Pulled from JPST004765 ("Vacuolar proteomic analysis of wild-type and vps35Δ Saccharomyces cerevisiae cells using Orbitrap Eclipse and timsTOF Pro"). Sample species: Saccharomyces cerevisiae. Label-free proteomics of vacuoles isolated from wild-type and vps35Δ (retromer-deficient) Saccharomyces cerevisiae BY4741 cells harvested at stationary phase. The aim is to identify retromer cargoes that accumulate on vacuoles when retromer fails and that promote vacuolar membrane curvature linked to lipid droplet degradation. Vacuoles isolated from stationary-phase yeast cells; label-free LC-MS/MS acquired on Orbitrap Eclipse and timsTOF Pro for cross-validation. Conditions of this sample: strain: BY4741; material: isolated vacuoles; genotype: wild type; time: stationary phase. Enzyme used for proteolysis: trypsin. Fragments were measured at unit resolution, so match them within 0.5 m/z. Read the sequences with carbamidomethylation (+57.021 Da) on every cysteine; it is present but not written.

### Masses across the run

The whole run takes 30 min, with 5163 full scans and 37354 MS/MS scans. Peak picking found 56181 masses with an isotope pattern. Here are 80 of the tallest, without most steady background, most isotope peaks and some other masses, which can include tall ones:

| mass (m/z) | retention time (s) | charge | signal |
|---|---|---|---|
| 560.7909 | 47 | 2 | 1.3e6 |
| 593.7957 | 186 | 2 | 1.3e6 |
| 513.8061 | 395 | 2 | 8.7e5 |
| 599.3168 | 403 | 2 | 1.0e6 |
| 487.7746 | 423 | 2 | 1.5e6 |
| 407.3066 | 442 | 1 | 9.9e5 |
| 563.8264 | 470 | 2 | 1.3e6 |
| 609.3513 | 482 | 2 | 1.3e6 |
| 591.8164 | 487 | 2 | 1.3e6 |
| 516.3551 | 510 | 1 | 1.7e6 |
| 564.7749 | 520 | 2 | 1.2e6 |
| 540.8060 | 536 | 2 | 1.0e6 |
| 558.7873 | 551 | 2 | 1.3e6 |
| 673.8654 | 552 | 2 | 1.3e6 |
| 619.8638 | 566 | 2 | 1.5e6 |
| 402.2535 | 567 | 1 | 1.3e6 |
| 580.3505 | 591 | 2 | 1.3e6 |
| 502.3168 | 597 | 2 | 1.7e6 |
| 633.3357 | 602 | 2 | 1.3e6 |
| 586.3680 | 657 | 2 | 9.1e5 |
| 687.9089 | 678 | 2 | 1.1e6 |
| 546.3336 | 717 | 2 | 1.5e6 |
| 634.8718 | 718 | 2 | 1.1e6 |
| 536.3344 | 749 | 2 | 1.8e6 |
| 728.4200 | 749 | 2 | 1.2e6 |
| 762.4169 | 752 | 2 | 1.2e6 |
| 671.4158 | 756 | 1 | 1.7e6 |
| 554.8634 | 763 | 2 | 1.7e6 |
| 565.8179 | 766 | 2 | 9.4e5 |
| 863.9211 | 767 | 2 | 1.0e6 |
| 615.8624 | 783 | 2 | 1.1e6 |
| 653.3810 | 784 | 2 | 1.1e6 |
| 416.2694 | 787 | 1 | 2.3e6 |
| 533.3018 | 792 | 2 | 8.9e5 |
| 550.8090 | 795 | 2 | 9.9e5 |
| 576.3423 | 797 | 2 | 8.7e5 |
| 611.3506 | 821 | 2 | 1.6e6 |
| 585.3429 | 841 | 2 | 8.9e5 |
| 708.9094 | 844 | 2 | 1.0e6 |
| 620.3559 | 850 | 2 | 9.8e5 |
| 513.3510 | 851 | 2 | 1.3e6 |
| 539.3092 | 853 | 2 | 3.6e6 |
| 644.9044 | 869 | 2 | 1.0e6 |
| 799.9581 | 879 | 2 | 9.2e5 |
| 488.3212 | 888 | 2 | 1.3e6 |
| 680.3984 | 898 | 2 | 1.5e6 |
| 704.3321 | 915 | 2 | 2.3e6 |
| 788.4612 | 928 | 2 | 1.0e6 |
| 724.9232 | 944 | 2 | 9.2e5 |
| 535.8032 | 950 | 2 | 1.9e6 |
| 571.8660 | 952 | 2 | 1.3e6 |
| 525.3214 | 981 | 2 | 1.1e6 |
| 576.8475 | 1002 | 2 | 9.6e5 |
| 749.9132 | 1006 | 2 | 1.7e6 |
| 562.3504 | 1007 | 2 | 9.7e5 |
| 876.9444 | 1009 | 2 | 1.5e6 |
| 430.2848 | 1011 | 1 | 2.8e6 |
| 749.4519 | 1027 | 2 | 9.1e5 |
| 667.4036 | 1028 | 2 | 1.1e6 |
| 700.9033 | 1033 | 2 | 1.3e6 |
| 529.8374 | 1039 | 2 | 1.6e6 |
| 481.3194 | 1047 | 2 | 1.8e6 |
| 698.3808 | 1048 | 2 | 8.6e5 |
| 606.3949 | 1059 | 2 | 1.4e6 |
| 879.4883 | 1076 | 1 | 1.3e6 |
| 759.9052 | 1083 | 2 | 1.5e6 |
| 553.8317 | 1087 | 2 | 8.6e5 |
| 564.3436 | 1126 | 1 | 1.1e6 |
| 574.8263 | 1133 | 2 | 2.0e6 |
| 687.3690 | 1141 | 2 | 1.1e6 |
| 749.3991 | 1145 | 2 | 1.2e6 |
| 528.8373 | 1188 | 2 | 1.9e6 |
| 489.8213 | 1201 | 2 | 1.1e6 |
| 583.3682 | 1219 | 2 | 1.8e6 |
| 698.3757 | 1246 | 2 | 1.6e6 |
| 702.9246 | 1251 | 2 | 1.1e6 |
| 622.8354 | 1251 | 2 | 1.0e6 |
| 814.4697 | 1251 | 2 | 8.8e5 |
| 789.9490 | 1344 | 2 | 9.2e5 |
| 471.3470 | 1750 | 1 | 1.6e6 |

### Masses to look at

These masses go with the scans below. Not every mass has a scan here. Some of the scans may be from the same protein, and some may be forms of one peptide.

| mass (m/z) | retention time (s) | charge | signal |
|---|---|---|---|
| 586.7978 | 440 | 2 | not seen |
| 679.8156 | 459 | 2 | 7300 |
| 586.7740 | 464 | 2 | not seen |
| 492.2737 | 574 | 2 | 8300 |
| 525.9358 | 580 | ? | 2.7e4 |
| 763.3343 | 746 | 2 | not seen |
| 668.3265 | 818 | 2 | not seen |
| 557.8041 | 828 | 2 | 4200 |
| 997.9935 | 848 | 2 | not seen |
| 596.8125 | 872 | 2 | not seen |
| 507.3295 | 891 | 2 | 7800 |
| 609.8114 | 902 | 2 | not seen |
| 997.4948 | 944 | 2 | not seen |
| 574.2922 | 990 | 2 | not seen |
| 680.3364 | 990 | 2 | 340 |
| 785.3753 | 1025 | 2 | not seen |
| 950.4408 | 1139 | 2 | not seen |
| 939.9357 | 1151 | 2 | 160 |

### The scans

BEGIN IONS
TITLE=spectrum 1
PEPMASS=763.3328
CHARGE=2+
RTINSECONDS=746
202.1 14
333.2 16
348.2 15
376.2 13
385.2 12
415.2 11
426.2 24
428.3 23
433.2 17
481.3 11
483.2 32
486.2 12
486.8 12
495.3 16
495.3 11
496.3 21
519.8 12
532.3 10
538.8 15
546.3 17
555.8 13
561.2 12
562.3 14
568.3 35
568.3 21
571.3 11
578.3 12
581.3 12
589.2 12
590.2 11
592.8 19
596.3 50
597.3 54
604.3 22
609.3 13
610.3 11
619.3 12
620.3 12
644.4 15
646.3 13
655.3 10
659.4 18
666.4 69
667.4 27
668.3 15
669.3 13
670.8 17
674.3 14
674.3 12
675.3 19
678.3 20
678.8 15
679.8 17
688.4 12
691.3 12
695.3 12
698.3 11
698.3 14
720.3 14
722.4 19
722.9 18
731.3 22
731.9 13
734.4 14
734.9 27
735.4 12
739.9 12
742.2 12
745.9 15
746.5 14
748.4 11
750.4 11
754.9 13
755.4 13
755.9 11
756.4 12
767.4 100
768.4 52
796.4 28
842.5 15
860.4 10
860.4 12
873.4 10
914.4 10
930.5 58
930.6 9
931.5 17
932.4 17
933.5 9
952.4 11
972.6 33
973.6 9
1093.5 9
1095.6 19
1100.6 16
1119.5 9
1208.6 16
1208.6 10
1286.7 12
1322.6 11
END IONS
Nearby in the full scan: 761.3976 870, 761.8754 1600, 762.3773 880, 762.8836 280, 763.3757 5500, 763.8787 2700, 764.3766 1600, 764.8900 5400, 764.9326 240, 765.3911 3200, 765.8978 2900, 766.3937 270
Sequence: GLM[Oxidation]DYYTGNQYGK
Assignment confidence: 0.99
Not ruled out: none
From: Mannan endo-1,6-alpha-mannosidase DCW1 (DCW1, P36091)
Peak assignments: 767.4 [y7], 666.4 [y6], 930.5 [y8], 768.4 [y7 M+1], 596.3 [b5], 568.3 [a5], 667.4 [y6 M+1], 433.2 [b4], 495.3 [y4], 1208.6 [y10], 842.5 [b7-H2O], 609.3 [y5], 578.3 [b5-H2O], 860.4 [b7], 415.2 [b4-H2O], 1322.6 [b11], 1093.5 [y9]

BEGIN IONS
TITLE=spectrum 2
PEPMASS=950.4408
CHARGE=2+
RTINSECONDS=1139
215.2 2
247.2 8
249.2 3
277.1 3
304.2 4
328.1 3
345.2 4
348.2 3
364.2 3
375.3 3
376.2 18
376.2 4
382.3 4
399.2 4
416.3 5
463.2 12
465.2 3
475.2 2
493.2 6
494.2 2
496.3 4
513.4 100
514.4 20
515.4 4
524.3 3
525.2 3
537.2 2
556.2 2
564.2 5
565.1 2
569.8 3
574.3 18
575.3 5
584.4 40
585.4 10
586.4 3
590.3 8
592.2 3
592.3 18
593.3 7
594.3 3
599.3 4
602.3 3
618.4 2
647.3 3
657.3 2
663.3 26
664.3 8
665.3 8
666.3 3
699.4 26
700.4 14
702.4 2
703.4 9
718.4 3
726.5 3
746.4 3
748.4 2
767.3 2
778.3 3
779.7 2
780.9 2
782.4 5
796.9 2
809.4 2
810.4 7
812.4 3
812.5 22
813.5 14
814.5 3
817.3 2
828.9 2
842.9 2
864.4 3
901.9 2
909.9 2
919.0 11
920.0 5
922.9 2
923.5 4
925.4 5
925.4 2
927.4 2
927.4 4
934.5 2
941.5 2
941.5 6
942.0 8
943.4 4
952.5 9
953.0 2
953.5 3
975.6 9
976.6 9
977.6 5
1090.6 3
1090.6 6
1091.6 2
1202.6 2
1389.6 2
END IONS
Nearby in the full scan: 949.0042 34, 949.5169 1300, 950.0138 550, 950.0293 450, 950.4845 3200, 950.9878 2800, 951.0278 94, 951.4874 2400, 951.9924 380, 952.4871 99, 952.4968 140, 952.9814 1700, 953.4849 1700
Sequence: VM[Oxidation]ESEAFDYLDAPIQR
Assignment confidence: 0.99
Not ruled out: none
From: Pyruvate dehydrogenase E1 component subunit beta, mitochondrial (PDB1, P32473)
Peak assignments: 513.4 [y4], 584.4 [y5], 663.3 [b6], 699.4 [y6], 812.5 [y7], 514.4 [y4 M+1], 376.2 [b3], 592.3 [b5], 574.3 [b5-H2O], 813.5 [y7 M+1], 700.4 [y6 M+1], 463.2 [b4], 585.4 [y5 M+1], 975.6 [y8], 247.2 [b2], 664.3 [b6 M+1], 810.4 [b7], 593.3 [b5 M+1], 1090.6 [y9], 925.4 [b8], 416.3 [y3], 564.2 [a5], 782.4 [a7], 399.2 [y3-NH3], 496.3 [y4-NH3], 348.2 [a3], 1091.6 [y9 M+1]

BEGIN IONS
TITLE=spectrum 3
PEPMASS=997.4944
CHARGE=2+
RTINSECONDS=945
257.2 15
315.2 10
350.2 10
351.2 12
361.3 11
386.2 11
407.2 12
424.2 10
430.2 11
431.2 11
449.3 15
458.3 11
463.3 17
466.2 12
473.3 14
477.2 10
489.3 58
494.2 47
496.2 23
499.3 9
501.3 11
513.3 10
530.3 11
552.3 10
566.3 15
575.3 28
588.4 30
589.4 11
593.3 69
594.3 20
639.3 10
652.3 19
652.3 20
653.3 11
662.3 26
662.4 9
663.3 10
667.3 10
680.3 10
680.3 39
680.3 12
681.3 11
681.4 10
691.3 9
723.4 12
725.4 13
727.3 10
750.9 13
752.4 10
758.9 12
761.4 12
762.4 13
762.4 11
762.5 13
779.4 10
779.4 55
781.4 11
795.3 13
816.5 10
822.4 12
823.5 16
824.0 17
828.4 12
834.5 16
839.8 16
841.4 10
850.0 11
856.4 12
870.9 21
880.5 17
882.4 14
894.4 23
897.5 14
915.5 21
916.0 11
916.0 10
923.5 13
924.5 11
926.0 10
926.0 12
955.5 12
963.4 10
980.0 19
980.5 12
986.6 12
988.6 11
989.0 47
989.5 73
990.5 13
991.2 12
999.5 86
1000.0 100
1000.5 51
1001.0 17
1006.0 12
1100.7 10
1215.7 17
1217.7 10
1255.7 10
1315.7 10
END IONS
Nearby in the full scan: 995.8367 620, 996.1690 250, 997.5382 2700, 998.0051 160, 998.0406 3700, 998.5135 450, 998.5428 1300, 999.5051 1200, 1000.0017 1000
Sequence: YADSGVSVDNGNNLVQTIK
Assignment confidence: 0.99
Not ruled out: none
From: Bifunctional purine biosynthetic protein ADE5,7 (ADE57, P07244)
Peak assignments: 593.3 [b6], 489.3 [y4], 779.4 [b8], 494.2 [b5], 680.3 [b7], 588.4 [y5], 575.3 [b6-H2O], 662.3 [b7-H2O], 894.4 [b9], 594.3 [b6 M+1], 652.3 [a7], 880.5 [y17^2+], 1215.7 [y11], 750.9 [y14^2+], 466.2 [a5], 761.4 [b8-H2O], 986.6 [y9], 988.6 [precursor-H2O^2+], 361.3 [y3], 916.0 [y18^2+], 589.4 [y5 M+1], 350.2 [b3], 1100.7 [y10]

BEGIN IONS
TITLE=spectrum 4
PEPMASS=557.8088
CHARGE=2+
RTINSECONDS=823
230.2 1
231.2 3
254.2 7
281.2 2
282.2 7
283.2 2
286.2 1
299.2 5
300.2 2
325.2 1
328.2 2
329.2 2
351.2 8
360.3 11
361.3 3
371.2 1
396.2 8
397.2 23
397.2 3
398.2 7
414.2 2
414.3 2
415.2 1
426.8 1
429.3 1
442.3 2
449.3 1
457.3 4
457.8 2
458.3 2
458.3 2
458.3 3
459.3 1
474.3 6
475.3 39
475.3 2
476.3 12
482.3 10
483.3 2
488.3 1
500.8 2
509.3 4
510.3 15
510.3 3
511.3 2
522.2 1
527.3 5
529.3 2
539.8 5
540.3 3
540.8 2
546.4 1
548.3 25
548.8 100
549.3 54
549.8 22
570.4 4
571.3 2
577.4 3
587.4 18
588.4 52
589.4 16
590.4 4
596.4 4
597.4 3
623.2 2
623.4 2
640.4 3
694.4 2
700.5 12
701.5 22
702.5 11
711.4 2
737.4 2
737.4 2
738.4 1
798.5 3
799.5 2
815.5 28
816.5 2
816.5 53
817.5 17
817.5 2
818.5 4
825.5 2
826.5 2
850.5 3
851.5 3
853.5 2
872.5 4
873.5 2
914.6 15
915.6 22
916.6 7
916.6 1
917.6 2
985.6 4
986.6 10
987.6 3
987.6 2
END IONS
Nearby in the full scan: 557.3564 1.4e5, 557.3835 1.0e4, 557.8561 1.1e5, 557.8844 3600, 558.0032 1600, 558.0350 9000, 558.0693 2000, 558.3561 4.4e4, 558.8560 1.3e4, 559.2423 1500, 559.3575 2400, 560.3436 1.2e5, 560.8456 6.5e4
Sequence: QIGVENLQTL
Assignment confidence: 0.95
Not ruled out: none
From: Protein MON2 (MON2, P48563)
Peak assignments: 548.8 [precursor-H2O^2+], 816.5 [y7], 588.4 [y5], 817.5 [y7 M+1], 589.4 [y5 M+1], 510.3 [b5-NH3], 700.5 [y6-NH3], 986.6 [y9], 282.2 [b3-NH3], 474.3 [y4], 299.2 [b3], 527.3 [b5], 509.3 [b5-H2O], 570.4 [y5-H2O], 457.3 [y4-NH3], 798.5 [y7-H2O], 987.6 [y9 M+1], 623.4 [b6-H2O]

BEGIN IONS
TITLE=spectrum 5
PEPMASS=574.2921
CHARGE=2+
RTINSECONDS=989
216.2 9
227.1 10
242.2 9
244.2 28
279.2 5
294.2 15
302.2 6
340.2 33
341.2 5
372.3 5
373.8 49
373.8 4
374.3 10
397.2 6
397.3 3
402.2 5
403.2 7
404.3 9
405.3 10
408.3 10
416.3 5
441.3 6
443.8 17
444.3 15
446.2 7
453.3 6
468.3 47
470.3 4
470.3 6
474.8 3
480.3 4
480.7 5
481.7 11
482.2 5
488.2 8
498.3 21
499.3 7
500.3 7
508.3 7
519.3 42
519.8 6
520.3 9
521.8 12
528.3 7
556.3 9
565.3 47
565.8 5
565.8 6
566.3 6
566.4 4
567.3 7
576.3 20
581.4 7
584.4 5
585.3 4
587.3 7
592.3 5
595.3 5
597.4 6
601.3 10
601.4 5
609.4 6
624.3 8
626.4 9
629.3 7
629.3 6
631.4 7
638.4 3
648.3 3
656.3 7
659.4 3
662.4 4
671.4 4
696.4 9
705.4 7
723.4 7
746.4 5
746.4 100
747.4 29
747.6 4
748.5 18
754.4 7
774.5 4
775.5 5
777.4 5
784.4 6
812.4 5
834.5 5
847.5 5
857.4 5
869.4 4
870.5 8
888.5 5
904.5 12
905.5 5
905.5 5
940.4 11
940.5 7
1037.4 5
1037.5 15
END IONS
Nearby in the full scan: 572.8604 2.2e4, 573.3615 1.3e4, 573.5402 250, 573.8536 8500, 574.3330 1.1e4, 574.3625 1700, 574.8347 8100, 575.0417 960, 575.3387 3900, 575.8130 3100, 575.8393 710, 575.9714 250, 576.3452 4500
Sequence: GWGTPEIKPY
Assignment confidence: 0.98
Not ruled out: none
From: Branched-chain-amino-acid aminotransferase, cytosolic (BAT2, P47176)
Peak assignments: 746.4 [y6], 373.8 [y6^2+], 565.3 [precursor-H2O^2+], 747.4 [y6 M+1], 244.2 [b2], 904.5 [y8], 374.3 [a4], 216.2 [a2], 631.4 [y5-H2O], 723.4 [b7-H2O], 279.2 [y2], 847.5 [y7], 402.2 [b4], 905.5 [y8 M+1], 869.4 [b8]

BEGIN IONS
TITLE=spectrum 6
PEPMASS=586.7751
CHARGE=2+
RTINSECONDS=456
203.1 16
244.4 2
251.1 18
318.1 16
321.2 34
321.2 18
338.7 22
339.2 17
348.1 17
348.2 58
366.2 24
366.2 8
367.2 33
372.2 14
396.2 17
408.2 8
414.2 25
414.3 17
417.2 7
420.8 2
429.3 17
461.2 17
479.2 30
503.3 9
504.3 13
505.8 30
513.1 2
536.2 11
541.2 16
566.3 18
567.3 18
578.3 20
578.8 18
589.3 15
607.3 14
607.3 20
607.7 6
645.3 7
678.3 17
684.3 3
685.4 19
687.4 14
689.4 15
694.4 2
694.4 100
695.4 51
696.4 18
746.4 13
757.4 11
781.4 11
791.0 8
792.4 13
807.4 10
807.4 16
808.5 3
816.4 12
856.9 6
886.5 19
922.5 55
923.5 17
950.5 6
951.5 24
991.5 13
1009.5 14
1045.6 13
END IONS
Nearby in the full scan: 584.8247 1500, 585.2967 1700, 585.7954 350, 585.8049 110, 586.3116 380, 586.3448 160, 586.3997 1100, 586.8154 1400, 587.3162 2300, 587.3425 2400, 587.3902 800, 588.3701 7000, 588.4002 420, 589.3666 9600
Sequence: YSDLSTNASSK
Assignment confidence: 0.99
Not ruled out: none
From: Protein MON2 (MON2, P48563)
Peak assignments: 694.4 [y7], 922.5 [y9], 695.4 [y7 M+1], 321.2 [y3], 479.2 [b4], 366.2 [b3], 607.3 [y6], 566.3 [b5], 251.1 [b2], 923.5 [y9 M+1], 348.1 [b3-H2O], 461.2 [b4-H2O], 807.4 [y8], 589.3 [y6-H2O], 1009.5 [y10], 991.5 [y10-H2O], 781.4 [b7], 808.5 [y8 M+1]

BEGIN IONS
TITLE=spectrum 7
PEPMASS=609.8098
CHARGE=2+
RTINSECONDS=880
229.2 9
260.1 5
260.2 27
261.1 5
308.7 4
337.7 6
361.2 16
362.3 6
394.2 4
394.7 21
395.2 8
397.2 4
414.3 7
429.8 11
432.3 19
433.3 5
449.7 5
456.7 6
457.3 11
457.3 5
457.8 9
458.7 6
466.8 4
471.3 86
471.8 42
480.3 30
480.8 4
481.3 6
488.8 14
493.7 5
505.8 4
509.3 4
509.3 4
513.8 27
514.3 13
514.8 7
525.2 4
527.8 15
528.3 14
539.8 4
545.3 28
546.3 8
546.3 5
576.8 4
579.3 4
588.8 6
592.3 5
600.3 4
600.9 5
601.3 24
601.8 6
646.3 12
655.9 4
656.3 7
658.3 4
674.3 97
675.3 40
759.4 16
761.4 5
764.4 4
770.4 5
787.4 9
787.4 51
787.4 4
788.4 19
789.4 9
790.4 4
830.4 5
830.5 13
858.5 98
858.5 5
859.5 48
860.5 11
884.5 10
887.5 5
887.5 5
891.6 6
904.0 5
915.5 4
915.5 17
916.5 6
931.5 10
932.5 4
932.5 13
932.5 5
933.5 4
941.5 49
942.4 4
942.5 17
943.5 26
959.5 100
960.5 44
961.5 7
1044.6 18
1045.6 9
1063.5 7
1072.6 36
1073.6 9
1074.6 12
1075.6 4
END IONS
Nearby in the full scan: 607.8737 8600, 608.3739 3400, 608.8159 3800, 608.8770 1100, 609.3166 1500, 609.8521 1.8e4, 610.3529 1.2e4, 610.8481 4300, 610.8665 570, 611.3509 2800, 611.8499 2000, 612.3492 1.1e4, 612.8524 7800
Sequence: RLCDEIATIQ
Assignment confidence: 0.99
Not ruled out: none
From: Small ribosomal subunit protein eS17B (RPS17B, P14127) (or a close relative)
Peak assignments: 959.5 [b8], 858.5 [b7], 674.3 [y6 or b5], 787.4 [b6], 941.5 [b8-H2O], 960.5 [b8 M+1], 1072.6 [b9], 480.3 [b8^2+], 545.3 [b4 or y5], 260.2 [y2], 432.3 [y4], 1044.6 [a9 or y9-H2O], 759.4 [a6], 361.2 [y3], 528.3 [b4-NH3 or y5-NH3], 830.5 [a7], 646.3 [a5], 429.8 [b7^2+], 931.5 [a8 or y8-H2O], 1073.6 [b9 M+1], 789.4 [y7], 414.3 [y4-H2O], 433.3 [y4 M+1], 770.4 [b6-NH3], 790.4 [y7 M+1]

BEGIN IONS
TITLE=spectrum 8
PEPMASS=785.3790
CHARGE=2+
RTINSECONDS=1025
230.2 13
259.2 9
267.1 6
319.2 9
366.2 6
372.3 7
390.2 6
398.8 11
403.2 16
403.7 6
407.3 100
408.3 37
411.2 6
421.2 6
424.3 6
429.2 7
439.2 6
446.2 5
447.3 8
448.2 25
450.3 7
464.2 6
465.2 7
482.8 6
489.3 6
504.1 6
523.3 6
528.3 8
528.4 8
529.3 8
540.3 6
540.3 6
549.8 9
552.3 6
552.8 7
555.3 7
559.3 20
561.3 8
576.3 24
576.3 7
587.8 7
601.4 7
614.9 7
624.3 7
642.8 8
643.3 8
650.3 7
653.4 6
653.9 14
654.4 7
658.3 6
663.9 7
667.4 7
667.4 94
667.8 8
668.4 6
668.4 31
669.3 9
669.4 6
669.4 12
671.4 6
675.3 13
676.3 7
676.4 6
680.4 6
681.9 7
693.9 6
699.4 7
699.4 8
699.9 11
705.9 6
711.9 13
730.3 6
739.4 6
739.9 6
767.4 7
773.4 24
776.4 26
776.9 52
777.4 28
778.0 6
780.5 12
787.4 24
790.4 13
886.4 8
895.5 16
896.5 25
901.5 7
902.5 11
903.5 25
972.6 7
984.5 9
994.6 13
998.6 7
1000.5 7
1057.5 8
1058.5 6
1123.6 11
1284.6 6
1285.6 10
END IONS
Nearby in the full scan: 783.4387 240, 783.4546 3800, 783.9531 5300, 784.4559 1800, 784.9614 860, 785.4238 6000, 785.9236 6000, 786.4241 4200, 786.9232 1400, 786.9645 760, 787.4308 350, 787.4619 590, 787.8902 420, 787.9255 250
Sequence: FNGEQVDIPYPYK
Assignment confidence: 0.99
Not ruled out: none
From: Squalene epoxidase ERG1 (ERG1, P32476)
Peak assignments: 407.3 [y3], 667.4 [y5], 408.3 [y3 M+1], 776.4 [precursor-H2O^2+], 448.2 [b4], 903.5 [b8], 576.3 [b5], 773.4 [b7-NH3], 559.3 [b5-NH3], 895.5 [y7], 711.9 [y12^2+], 994.6 [y8], 675.3 [b6], 790.4 [b7], 780.5 [y6], 319.2 [b3], 886.4 [b8-NH3], 650.3 [y5-NH3], 676.3 [b6 M+1], 1000.5 [b9], 552.3 [y4-H2O], 658.3 [b6-NH3], 390.2 [y3-NH3]

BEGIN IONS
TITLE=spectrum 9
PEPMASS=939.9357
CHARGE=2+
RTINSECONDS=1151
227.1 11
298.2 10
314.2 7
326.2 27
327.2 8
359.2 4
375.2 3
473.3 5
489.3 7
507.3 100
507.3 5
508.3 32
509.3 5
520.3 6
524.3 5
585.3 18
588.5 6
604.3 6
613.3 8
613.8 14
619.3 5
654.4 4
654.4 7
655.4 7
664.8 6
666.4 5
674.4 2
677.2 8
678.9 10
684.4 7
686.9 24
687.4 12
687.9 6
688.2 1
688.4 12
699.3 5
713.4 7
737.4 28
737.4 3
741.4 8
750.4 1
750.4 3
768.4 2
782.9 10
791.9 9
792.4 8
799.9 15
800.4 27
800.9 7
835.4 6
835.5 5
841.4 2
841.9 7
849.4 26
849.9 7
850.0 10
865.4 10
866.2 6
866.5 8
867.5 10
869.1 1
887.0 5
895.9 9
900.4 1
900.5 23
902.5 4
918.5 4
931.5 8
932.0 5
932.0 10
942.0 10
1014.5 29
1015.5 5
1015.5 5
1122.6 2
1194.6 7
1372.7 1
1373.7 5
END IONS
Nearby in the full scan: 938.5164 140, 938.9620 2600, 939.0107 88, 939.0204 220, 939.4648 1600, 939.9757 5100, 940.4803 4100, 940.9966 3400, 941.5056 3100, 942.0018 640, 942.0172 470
Sequence: none found

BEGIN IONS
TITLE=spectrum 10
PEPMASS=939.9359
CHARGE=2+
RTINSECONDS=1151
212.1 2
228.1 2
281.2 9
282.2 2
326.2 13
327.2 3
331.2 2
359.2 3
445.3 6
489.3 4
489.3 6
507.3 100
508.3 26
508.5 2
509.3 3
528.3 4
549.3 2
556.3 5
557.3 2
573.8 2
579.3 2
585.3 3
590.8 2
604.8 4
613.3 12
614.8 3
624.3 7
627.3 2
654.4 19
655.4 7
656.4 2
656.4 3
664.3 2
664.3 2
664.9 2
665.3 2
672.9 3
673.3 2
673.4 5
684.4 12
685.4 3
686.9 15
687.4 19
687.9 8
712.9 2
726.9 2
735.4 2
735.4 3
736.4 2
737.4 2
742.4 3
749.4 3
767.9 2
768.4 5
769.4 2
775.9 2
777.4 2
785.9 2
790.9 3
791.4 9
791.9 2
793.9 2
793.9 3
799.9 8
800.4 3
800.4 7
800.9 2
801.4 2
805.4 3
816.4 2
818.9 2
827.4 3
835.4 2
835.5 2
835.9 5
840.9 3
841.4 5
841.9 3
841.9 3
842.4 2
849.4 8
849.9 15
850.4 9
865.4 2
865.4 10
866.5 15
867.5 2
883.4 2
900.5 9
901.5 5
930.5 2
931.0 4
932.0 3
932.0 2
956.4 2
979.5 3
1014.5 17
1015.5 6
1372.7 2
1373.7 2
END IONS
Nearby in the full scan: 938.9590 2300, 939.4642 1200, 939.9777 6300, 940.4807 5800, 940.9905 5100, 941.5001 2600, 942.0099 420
Sequence: unknown

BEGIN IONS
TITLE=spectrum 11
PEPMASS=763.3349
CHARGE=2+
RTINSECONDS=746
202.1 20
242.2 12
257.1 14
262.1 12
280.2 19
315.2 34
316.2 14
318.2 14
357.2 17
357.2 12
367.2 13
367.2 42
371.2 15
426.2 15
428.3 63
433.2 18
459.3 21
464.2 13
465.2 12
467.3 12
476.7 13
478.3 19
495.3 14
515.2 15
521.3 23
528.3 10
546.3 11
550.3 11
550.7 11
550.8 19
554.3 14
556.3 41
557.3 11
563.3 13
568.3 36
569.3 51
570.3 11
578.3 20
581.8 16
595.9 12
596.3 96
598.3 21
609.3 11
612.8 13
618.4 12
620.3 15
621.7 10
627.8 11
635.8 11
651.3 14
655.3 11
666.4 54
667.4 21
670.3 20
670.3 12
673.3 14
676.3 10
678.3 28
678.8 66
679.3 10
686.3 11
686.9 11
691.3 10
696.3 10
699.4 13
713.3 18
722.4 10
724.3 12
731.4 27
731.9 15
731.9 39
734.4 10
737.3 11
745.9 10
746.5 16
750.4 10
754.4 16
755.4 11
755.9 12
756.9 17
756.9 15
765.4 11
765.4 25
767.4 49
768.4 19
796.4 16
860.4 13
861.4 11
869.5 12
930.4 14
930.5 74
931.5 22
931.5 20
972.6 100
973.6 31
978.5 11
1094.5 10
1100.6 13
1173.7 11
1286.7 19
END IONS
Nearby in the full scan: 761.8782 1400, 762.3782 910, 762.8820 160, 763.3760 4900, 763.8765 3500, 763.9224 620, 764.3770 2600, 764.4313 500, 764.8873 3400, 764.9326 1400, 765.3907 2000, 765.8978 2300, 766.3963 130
The same precursor as scan 1 and at about the same time. Recurring here: scan 1's b4, b5, b7, y4, y5, y6, y7 and y8.
Sequence: GLM[Oxidation]DYYTGNQYGK
Assignment confidence: 0.99
Not ruled out: none
From: Mannan endo-1,6-alpha-mannosidase DCW1 (DCW1, P36091)
Peak assignments: 596.3 [b5], 930.5 [y8], 666.4 [y6], 767.4 [y7], 367.2 [y3], 568.3 [a5], 678.3 [y11^2+], 931.5 [y8 M+1], 667.4 [y6 M+1], 578.3 [b5-H2O], 768.4 [y7 M+1], 478.3 [y4-NH3], 433.2 [b4], 754.4 [precursor-H2O^2+], 318.2 [b3], 495.3 [y4], 860.4 [b7], 609.3 [y5], 750.4 [y7-NH3]

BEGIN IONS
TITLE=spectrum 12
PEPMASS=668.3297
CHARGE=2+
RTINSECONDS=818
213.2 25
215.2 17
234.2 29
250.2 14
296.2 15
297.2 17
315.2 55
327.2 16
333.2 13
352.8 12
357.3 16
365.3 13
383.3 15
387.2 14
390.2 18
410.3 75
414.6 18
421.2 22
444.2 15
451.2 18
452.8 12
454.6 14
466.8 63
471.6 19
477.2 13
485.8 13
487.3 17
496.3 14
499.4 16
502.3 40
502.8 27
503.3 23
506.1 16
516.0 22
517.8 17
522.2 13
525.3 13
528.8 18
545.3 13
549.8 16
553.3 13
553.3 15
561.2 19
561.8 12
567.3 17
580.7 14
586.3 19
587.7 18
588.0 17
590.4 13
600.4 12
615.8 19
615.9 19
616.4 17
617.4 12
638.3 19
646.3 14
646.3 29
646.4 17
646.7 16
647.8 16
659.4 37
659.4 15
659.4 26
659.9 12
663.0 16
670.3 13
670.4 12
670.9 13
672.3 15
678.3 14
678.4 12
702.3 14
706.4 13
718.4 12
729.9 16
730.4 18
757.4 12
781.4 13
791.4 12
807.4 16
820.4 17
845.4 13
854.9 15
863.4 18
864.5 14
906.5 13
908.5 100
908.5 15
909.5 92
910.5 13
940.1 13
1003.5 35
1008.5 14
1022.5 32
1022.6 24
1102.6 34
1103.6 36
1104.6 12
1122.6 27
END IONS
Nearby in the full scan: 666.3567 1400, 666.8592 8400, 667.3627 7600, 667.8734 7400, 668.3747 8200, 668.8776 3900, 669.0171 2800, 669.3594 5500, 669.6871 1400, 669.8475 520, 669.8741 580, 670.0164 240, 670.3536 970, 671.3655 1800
Sequence: SLRPSFDEAVSQ
Assignment confidence: 0.90
Not ruled out: none
From: Squalene epoxidase ERG1 (ERG1, P32476)
Peak assignments: 466.8 [b8^2+], 315.2 [y3-H2O], 502.3 [b9^2+], 659.4 [precursor-H2O^2+], 1003.5 [b9], 1102.6 [b10], 234.2 [y2], 357.3 [b3], 670.3 [b6-H2O], 333.2 [y3]

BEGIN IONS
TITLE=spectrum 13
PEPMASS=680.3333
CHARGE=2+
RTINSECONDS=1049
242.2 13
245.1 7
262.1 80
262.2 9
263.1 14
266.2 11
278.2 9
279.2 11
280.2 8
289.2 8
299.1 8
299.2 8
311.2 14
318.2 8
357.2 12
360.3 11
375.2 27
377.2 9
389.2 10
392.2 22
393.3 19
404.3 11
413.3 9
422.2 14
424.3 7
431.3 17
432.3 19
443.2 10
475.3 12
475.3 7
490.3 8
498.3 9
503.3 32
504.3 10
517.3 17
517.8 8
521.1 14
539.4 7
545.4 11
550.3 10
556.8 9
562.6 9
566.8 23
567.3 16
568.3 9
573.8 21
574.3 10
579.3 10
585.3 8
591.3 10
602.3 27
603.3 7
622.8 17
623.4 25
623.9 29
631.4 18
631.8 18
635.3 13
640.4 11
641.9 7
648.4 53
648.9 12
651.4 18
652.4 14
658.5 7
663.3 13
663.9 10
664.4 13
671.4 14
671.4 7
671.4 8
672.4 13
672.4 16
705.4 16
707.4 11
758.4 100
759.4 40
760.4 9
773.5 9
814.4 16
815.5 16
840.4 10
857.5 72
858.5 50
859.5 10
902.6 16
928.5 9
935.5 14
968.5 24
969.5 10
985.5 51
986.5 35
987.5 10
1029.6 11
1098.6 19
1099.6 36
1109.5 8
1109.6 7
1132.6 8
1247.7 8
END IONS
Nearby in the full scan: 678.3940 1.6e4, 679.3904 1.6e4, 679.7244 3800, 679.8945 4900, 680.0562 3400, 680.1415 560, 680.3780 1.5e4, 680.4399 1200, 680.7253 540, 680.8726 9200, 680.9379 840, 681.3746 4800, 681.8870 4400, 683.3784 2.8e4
Sequence: NM[Oxidation]IQVSYDVFK
Assignment confidence: 0.99
Not ruled out: none
From: Protein MON2 (MON2, P48563)
Peak assignments: 758.4 [y6], 262.1 [b2], 857.5 [y7], 985.5 [y8], 858.5 [y7 M+1], 759.4 [y6 M+1], 986.5 [y8 M+1], 503.3 [b4], 602.3 [b5], 375.2 [b3], 623.4 [y10^2+], 968.5 [y8-NH3], 393.3 [y3], 1098.6 [y9], 672.4 [b6-NH3], 357.2 [b3-H2O], 475.3 [a4], 969.5 [y8-NH3 M+1], 504.3 [b4 M+1], 840.4 [y7-NH3], 585.3 [b5-NH3], 490.3 [y4-H2O], 245.1 [b2-NH3], 603.3 [b5 M+1]

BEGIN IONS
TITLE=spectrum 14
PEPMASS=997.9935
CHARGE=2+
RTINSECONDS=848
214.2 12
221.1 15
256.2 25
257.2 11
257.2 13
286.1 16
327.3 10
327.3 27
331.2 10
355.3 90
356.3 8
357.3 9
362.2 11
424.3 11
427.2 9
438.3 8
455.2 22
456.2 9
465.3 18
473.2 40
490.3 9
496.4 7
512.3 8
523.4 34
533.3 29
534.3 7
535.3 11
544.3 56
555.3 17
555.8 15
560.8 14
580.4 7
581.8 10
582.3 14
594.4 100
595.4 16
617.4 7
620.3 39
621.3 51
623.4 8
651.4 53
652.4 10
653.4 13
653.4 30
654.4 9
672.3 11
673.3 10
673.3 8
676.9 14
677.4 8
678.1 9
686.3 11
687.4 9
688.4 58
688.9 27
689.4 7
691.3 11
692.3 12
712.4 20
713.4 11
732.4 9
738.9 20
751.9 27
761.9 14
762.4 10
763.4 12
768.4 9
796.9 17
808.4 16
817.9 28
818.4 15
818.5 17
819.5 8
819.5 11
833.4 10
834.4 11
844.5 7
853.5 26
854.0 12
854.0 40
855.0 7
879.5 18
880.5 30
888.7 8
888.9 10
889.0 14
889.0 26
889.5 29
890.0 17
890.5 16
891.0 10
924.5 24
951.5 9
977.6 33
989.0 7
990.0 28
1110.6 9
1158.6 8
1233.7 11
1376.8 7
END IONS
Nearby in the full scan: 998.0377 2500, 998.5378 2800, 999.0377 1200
Sequence: LAAVPAAGPASAGGAAAASGDAAAE
Assignment confidence: 0.99
Not ruled out: none
From: Large ribosomal subunit protein P2A (RPP2A, P05319)
Peak assignments: 594.4 [b7], 355.3 [b4], 651.4 [b8], 620.3 [y7], 523.4 [b6], 977.6 [b12], 533.3 [y6], 327.3 [a4], 256.2 [b3], 595.4 [b7 M+1], 424.3 [a5], 1233.7 [b16], 691.3 [y8], 819.5 [b10], 762.4 [y9], 652.4 [b8 M+1], 833.4 [y10], 356.3 [b4 M+1], 623.4 [a8], 1158.6 [y15-H2O], 534.3 [y6 M+1], 989.0 [precursor-H2O^2+]

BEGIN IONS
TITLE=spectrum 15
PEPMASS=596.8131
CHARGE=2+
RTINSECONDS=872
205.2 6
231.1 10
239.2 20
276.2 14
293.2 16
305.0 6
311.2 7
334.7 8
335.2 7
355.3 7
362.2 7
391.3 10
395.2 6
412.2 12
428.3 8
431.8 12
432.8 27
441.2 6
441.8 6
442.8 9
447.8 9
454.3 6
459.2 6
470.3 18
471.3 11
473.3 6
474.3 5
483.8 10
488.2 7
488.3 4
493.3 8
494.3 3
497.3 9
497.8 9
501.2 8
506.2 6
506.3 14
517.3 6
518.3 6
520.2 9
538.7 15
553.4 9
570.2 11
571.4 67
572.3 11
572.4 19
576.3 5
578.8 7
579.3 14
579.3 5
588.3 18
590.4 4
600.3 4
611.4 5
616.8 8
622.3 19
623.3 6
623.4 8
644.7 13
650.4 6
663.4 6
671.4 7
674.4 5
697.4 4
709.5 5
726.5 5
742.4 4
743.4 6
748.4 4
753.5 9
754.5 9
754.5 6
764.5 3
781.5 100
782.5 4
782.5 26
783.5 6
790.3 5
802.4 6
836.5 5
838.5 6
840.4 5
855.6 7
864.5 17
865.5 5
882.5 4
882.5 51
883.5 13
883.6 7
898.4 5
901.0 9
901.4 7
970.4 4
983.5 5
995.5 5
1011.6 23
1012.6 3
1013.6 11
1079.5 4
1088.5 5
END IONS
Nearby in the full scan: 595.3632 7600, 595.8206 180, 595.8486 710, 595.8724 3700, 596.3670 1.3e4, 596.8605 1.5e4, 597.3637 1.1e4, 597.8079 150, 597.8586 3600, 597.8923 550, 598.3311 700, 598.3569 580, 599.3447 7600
Sequence: RVVDTPITEY
Assignment confidence: 0.99
Not ruled out: none
From: Pyruvate dehydrogenase E1 component subunit beta, mitochondrial (PDB1, P32473)
Peak assignments: 781.5 [b7], 571.4 [b5], 882.5 [b8], 1011.6 [b9], 239.2 [b2-NH3], 622.3 [y5], 470.3 [b4], 864.5 [b8-H2O], 293.2 [y2-H2O], 506.3 [b9^2+], 883.5 [b8 M+1], 412.2 [y3], 572.3 [b5 M+1], 391.3 [b7^2+], 553.4 [b5-H2O], 753.5 [a7], 334.7 [b6^2+], 311.2 [y2], 355.3 [b3], 650.4 [b6-H2O], 838.5 [y7], 623.3 [y5 M+1], 782.5 [b7 M+1], 764.5 [b7-NH3], 1012.6 [b9 M+1]

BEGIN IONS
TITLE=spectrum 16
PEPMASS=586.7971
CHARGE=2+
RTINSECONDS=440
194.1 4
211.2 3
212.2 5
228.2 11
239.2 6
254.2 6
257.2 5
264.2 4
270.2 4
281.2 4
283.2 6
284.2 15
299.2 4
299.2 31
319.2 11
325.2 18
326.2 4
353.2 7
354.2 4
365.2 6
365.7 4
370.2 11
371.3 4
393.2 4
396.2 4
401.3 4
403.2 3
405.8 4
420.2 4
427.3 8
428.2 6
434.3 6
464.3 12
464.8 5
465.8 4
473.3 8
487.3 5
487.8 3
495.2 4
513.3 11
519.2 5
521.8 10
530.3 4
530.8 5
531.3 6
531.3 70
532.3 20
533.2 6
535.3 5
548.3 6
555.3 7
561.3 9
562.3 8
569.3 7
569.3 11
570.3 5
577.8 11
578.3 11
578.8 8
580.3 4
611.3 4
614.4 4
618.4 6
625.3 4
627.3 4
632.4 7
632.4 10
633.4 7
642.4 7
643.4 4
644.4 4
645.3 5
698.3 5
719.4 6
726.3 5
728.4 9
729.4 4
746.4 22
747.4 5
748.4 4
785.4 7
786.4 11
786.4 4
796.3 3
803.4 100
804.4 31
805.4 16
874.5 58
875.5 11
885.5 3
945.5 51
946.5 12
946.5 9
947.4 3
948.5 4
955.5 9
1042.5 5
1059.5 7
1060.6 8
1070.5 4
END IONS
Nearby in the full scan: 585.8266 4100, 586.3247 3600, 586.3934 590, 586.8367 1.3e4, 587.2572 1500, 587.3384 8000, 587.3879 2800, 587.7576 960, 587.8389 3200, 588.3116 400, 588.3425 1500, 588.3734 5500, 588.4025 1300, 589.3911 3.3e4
Sequence: LNAAGNTPDATK
Assignment confidence: 0.99
Not ruled out: none
From: Large ribosomal subunit protein P2A (RPP2A, P05319)
Peak assignments: 803.4 [y8], 531.3 [y5], 874.5 [y9], 945.5 [y10], 804.4 [y8 M+1], 299.2 [b3], 746.4 [y7], 532.3 [y5 M+1], 946.5 [y10 M+1], 464.3 [y10-H2O^2+], 370.2 [b4], 786.4 [y8-NH3], 228.2 [b2], 513.3 [y5-H2O or a6], 577.8 [precursor-H2O^2+], 319.2 [y3], 875.5 [y9 M+1], 632.4 [y6], 728.4 [y7-H2O], 427.3 [b5], 473.3 [y10^2+], 785.4 [y8-H2O], 642.4 [b7], 353.2 [b4-NH3], 1059.5 [y11], 434.3 [y4], 747.4 [y7 M+1], 1042.5 [y11-NH3], 281.2 [b3-H2O], 625.3 [b7-NH3], 211.2 [b2-NH3]

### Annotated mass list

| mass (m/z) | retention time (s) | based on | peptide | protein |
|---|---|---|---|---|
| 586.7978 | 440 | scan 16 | LNAAGNTPDATK | RPP2A |
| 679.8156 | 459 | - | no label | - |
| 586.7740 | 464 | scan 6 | YSDLSTNASSK | MON2 |
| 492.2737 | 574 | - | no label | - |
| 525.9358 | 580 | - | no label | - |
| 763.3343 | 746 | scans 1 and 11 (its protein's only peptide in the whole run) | GLM[Oxidation]DYYTGNQYGK | DCW1 (rests on one peptide) |
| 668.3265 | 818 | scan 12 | SLRPSFDEAVSQ | ERG1 |
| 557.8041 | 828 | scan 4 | QIGVENLQTL | MON2 |
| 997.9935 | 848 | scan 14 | LAAVPAAGPASAGGAAAASGDAAAE | RPP2A |
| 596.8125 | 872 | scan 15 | RVVDTPITEY | PDB1 |
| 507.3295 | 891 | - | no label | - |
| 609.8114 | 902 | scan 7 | RLCDEIATIQ | RPS17B (or a close relative) |
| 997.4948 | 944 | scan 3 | YADSGVSVDNGNNLVQTIK | ADE57 |
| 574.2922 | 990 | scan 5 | GWGTPEIKPY | BAT2 |
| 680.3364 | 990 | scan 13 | NM[Oxidation]IQVSYDVFK | MON2 |
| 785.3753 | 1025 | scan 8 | FNGEQVDIPYPYK | ERG1 |
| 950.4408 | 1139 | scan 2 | VM[Oxidation]ESEAFDYLDAPIQR | PDB1 |
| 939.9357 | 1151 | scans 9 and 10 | no label | - |

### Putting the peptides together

- Scans 2 and 15: 2 peptides of Pyruvate dehydrogenase E1 component subunit beta, mitochondrial (PDB1, P32473). These scans cover residues 87-96 and 315-330 of its 366 residues.
- Scans 4, 6 and 13: 3 peptides of Protein MON2 (MON2, P48563). These scans cover residues 921-931, 1181-1191 and 1595-1604 of its 1636 residues.
- Scans 8 and 12: 2 peptides of Squalene epoxidase ERG1 (ERG1, P32476). These scans cover residues 94-106 and 298-309 of its 496 residues.
- Scans 14 and 16: 2 peptides of Large ribosomal subunit protein P2A (RPP2A, P05319). These scans cover residues 10-21 and 61-85 of its 106 residues.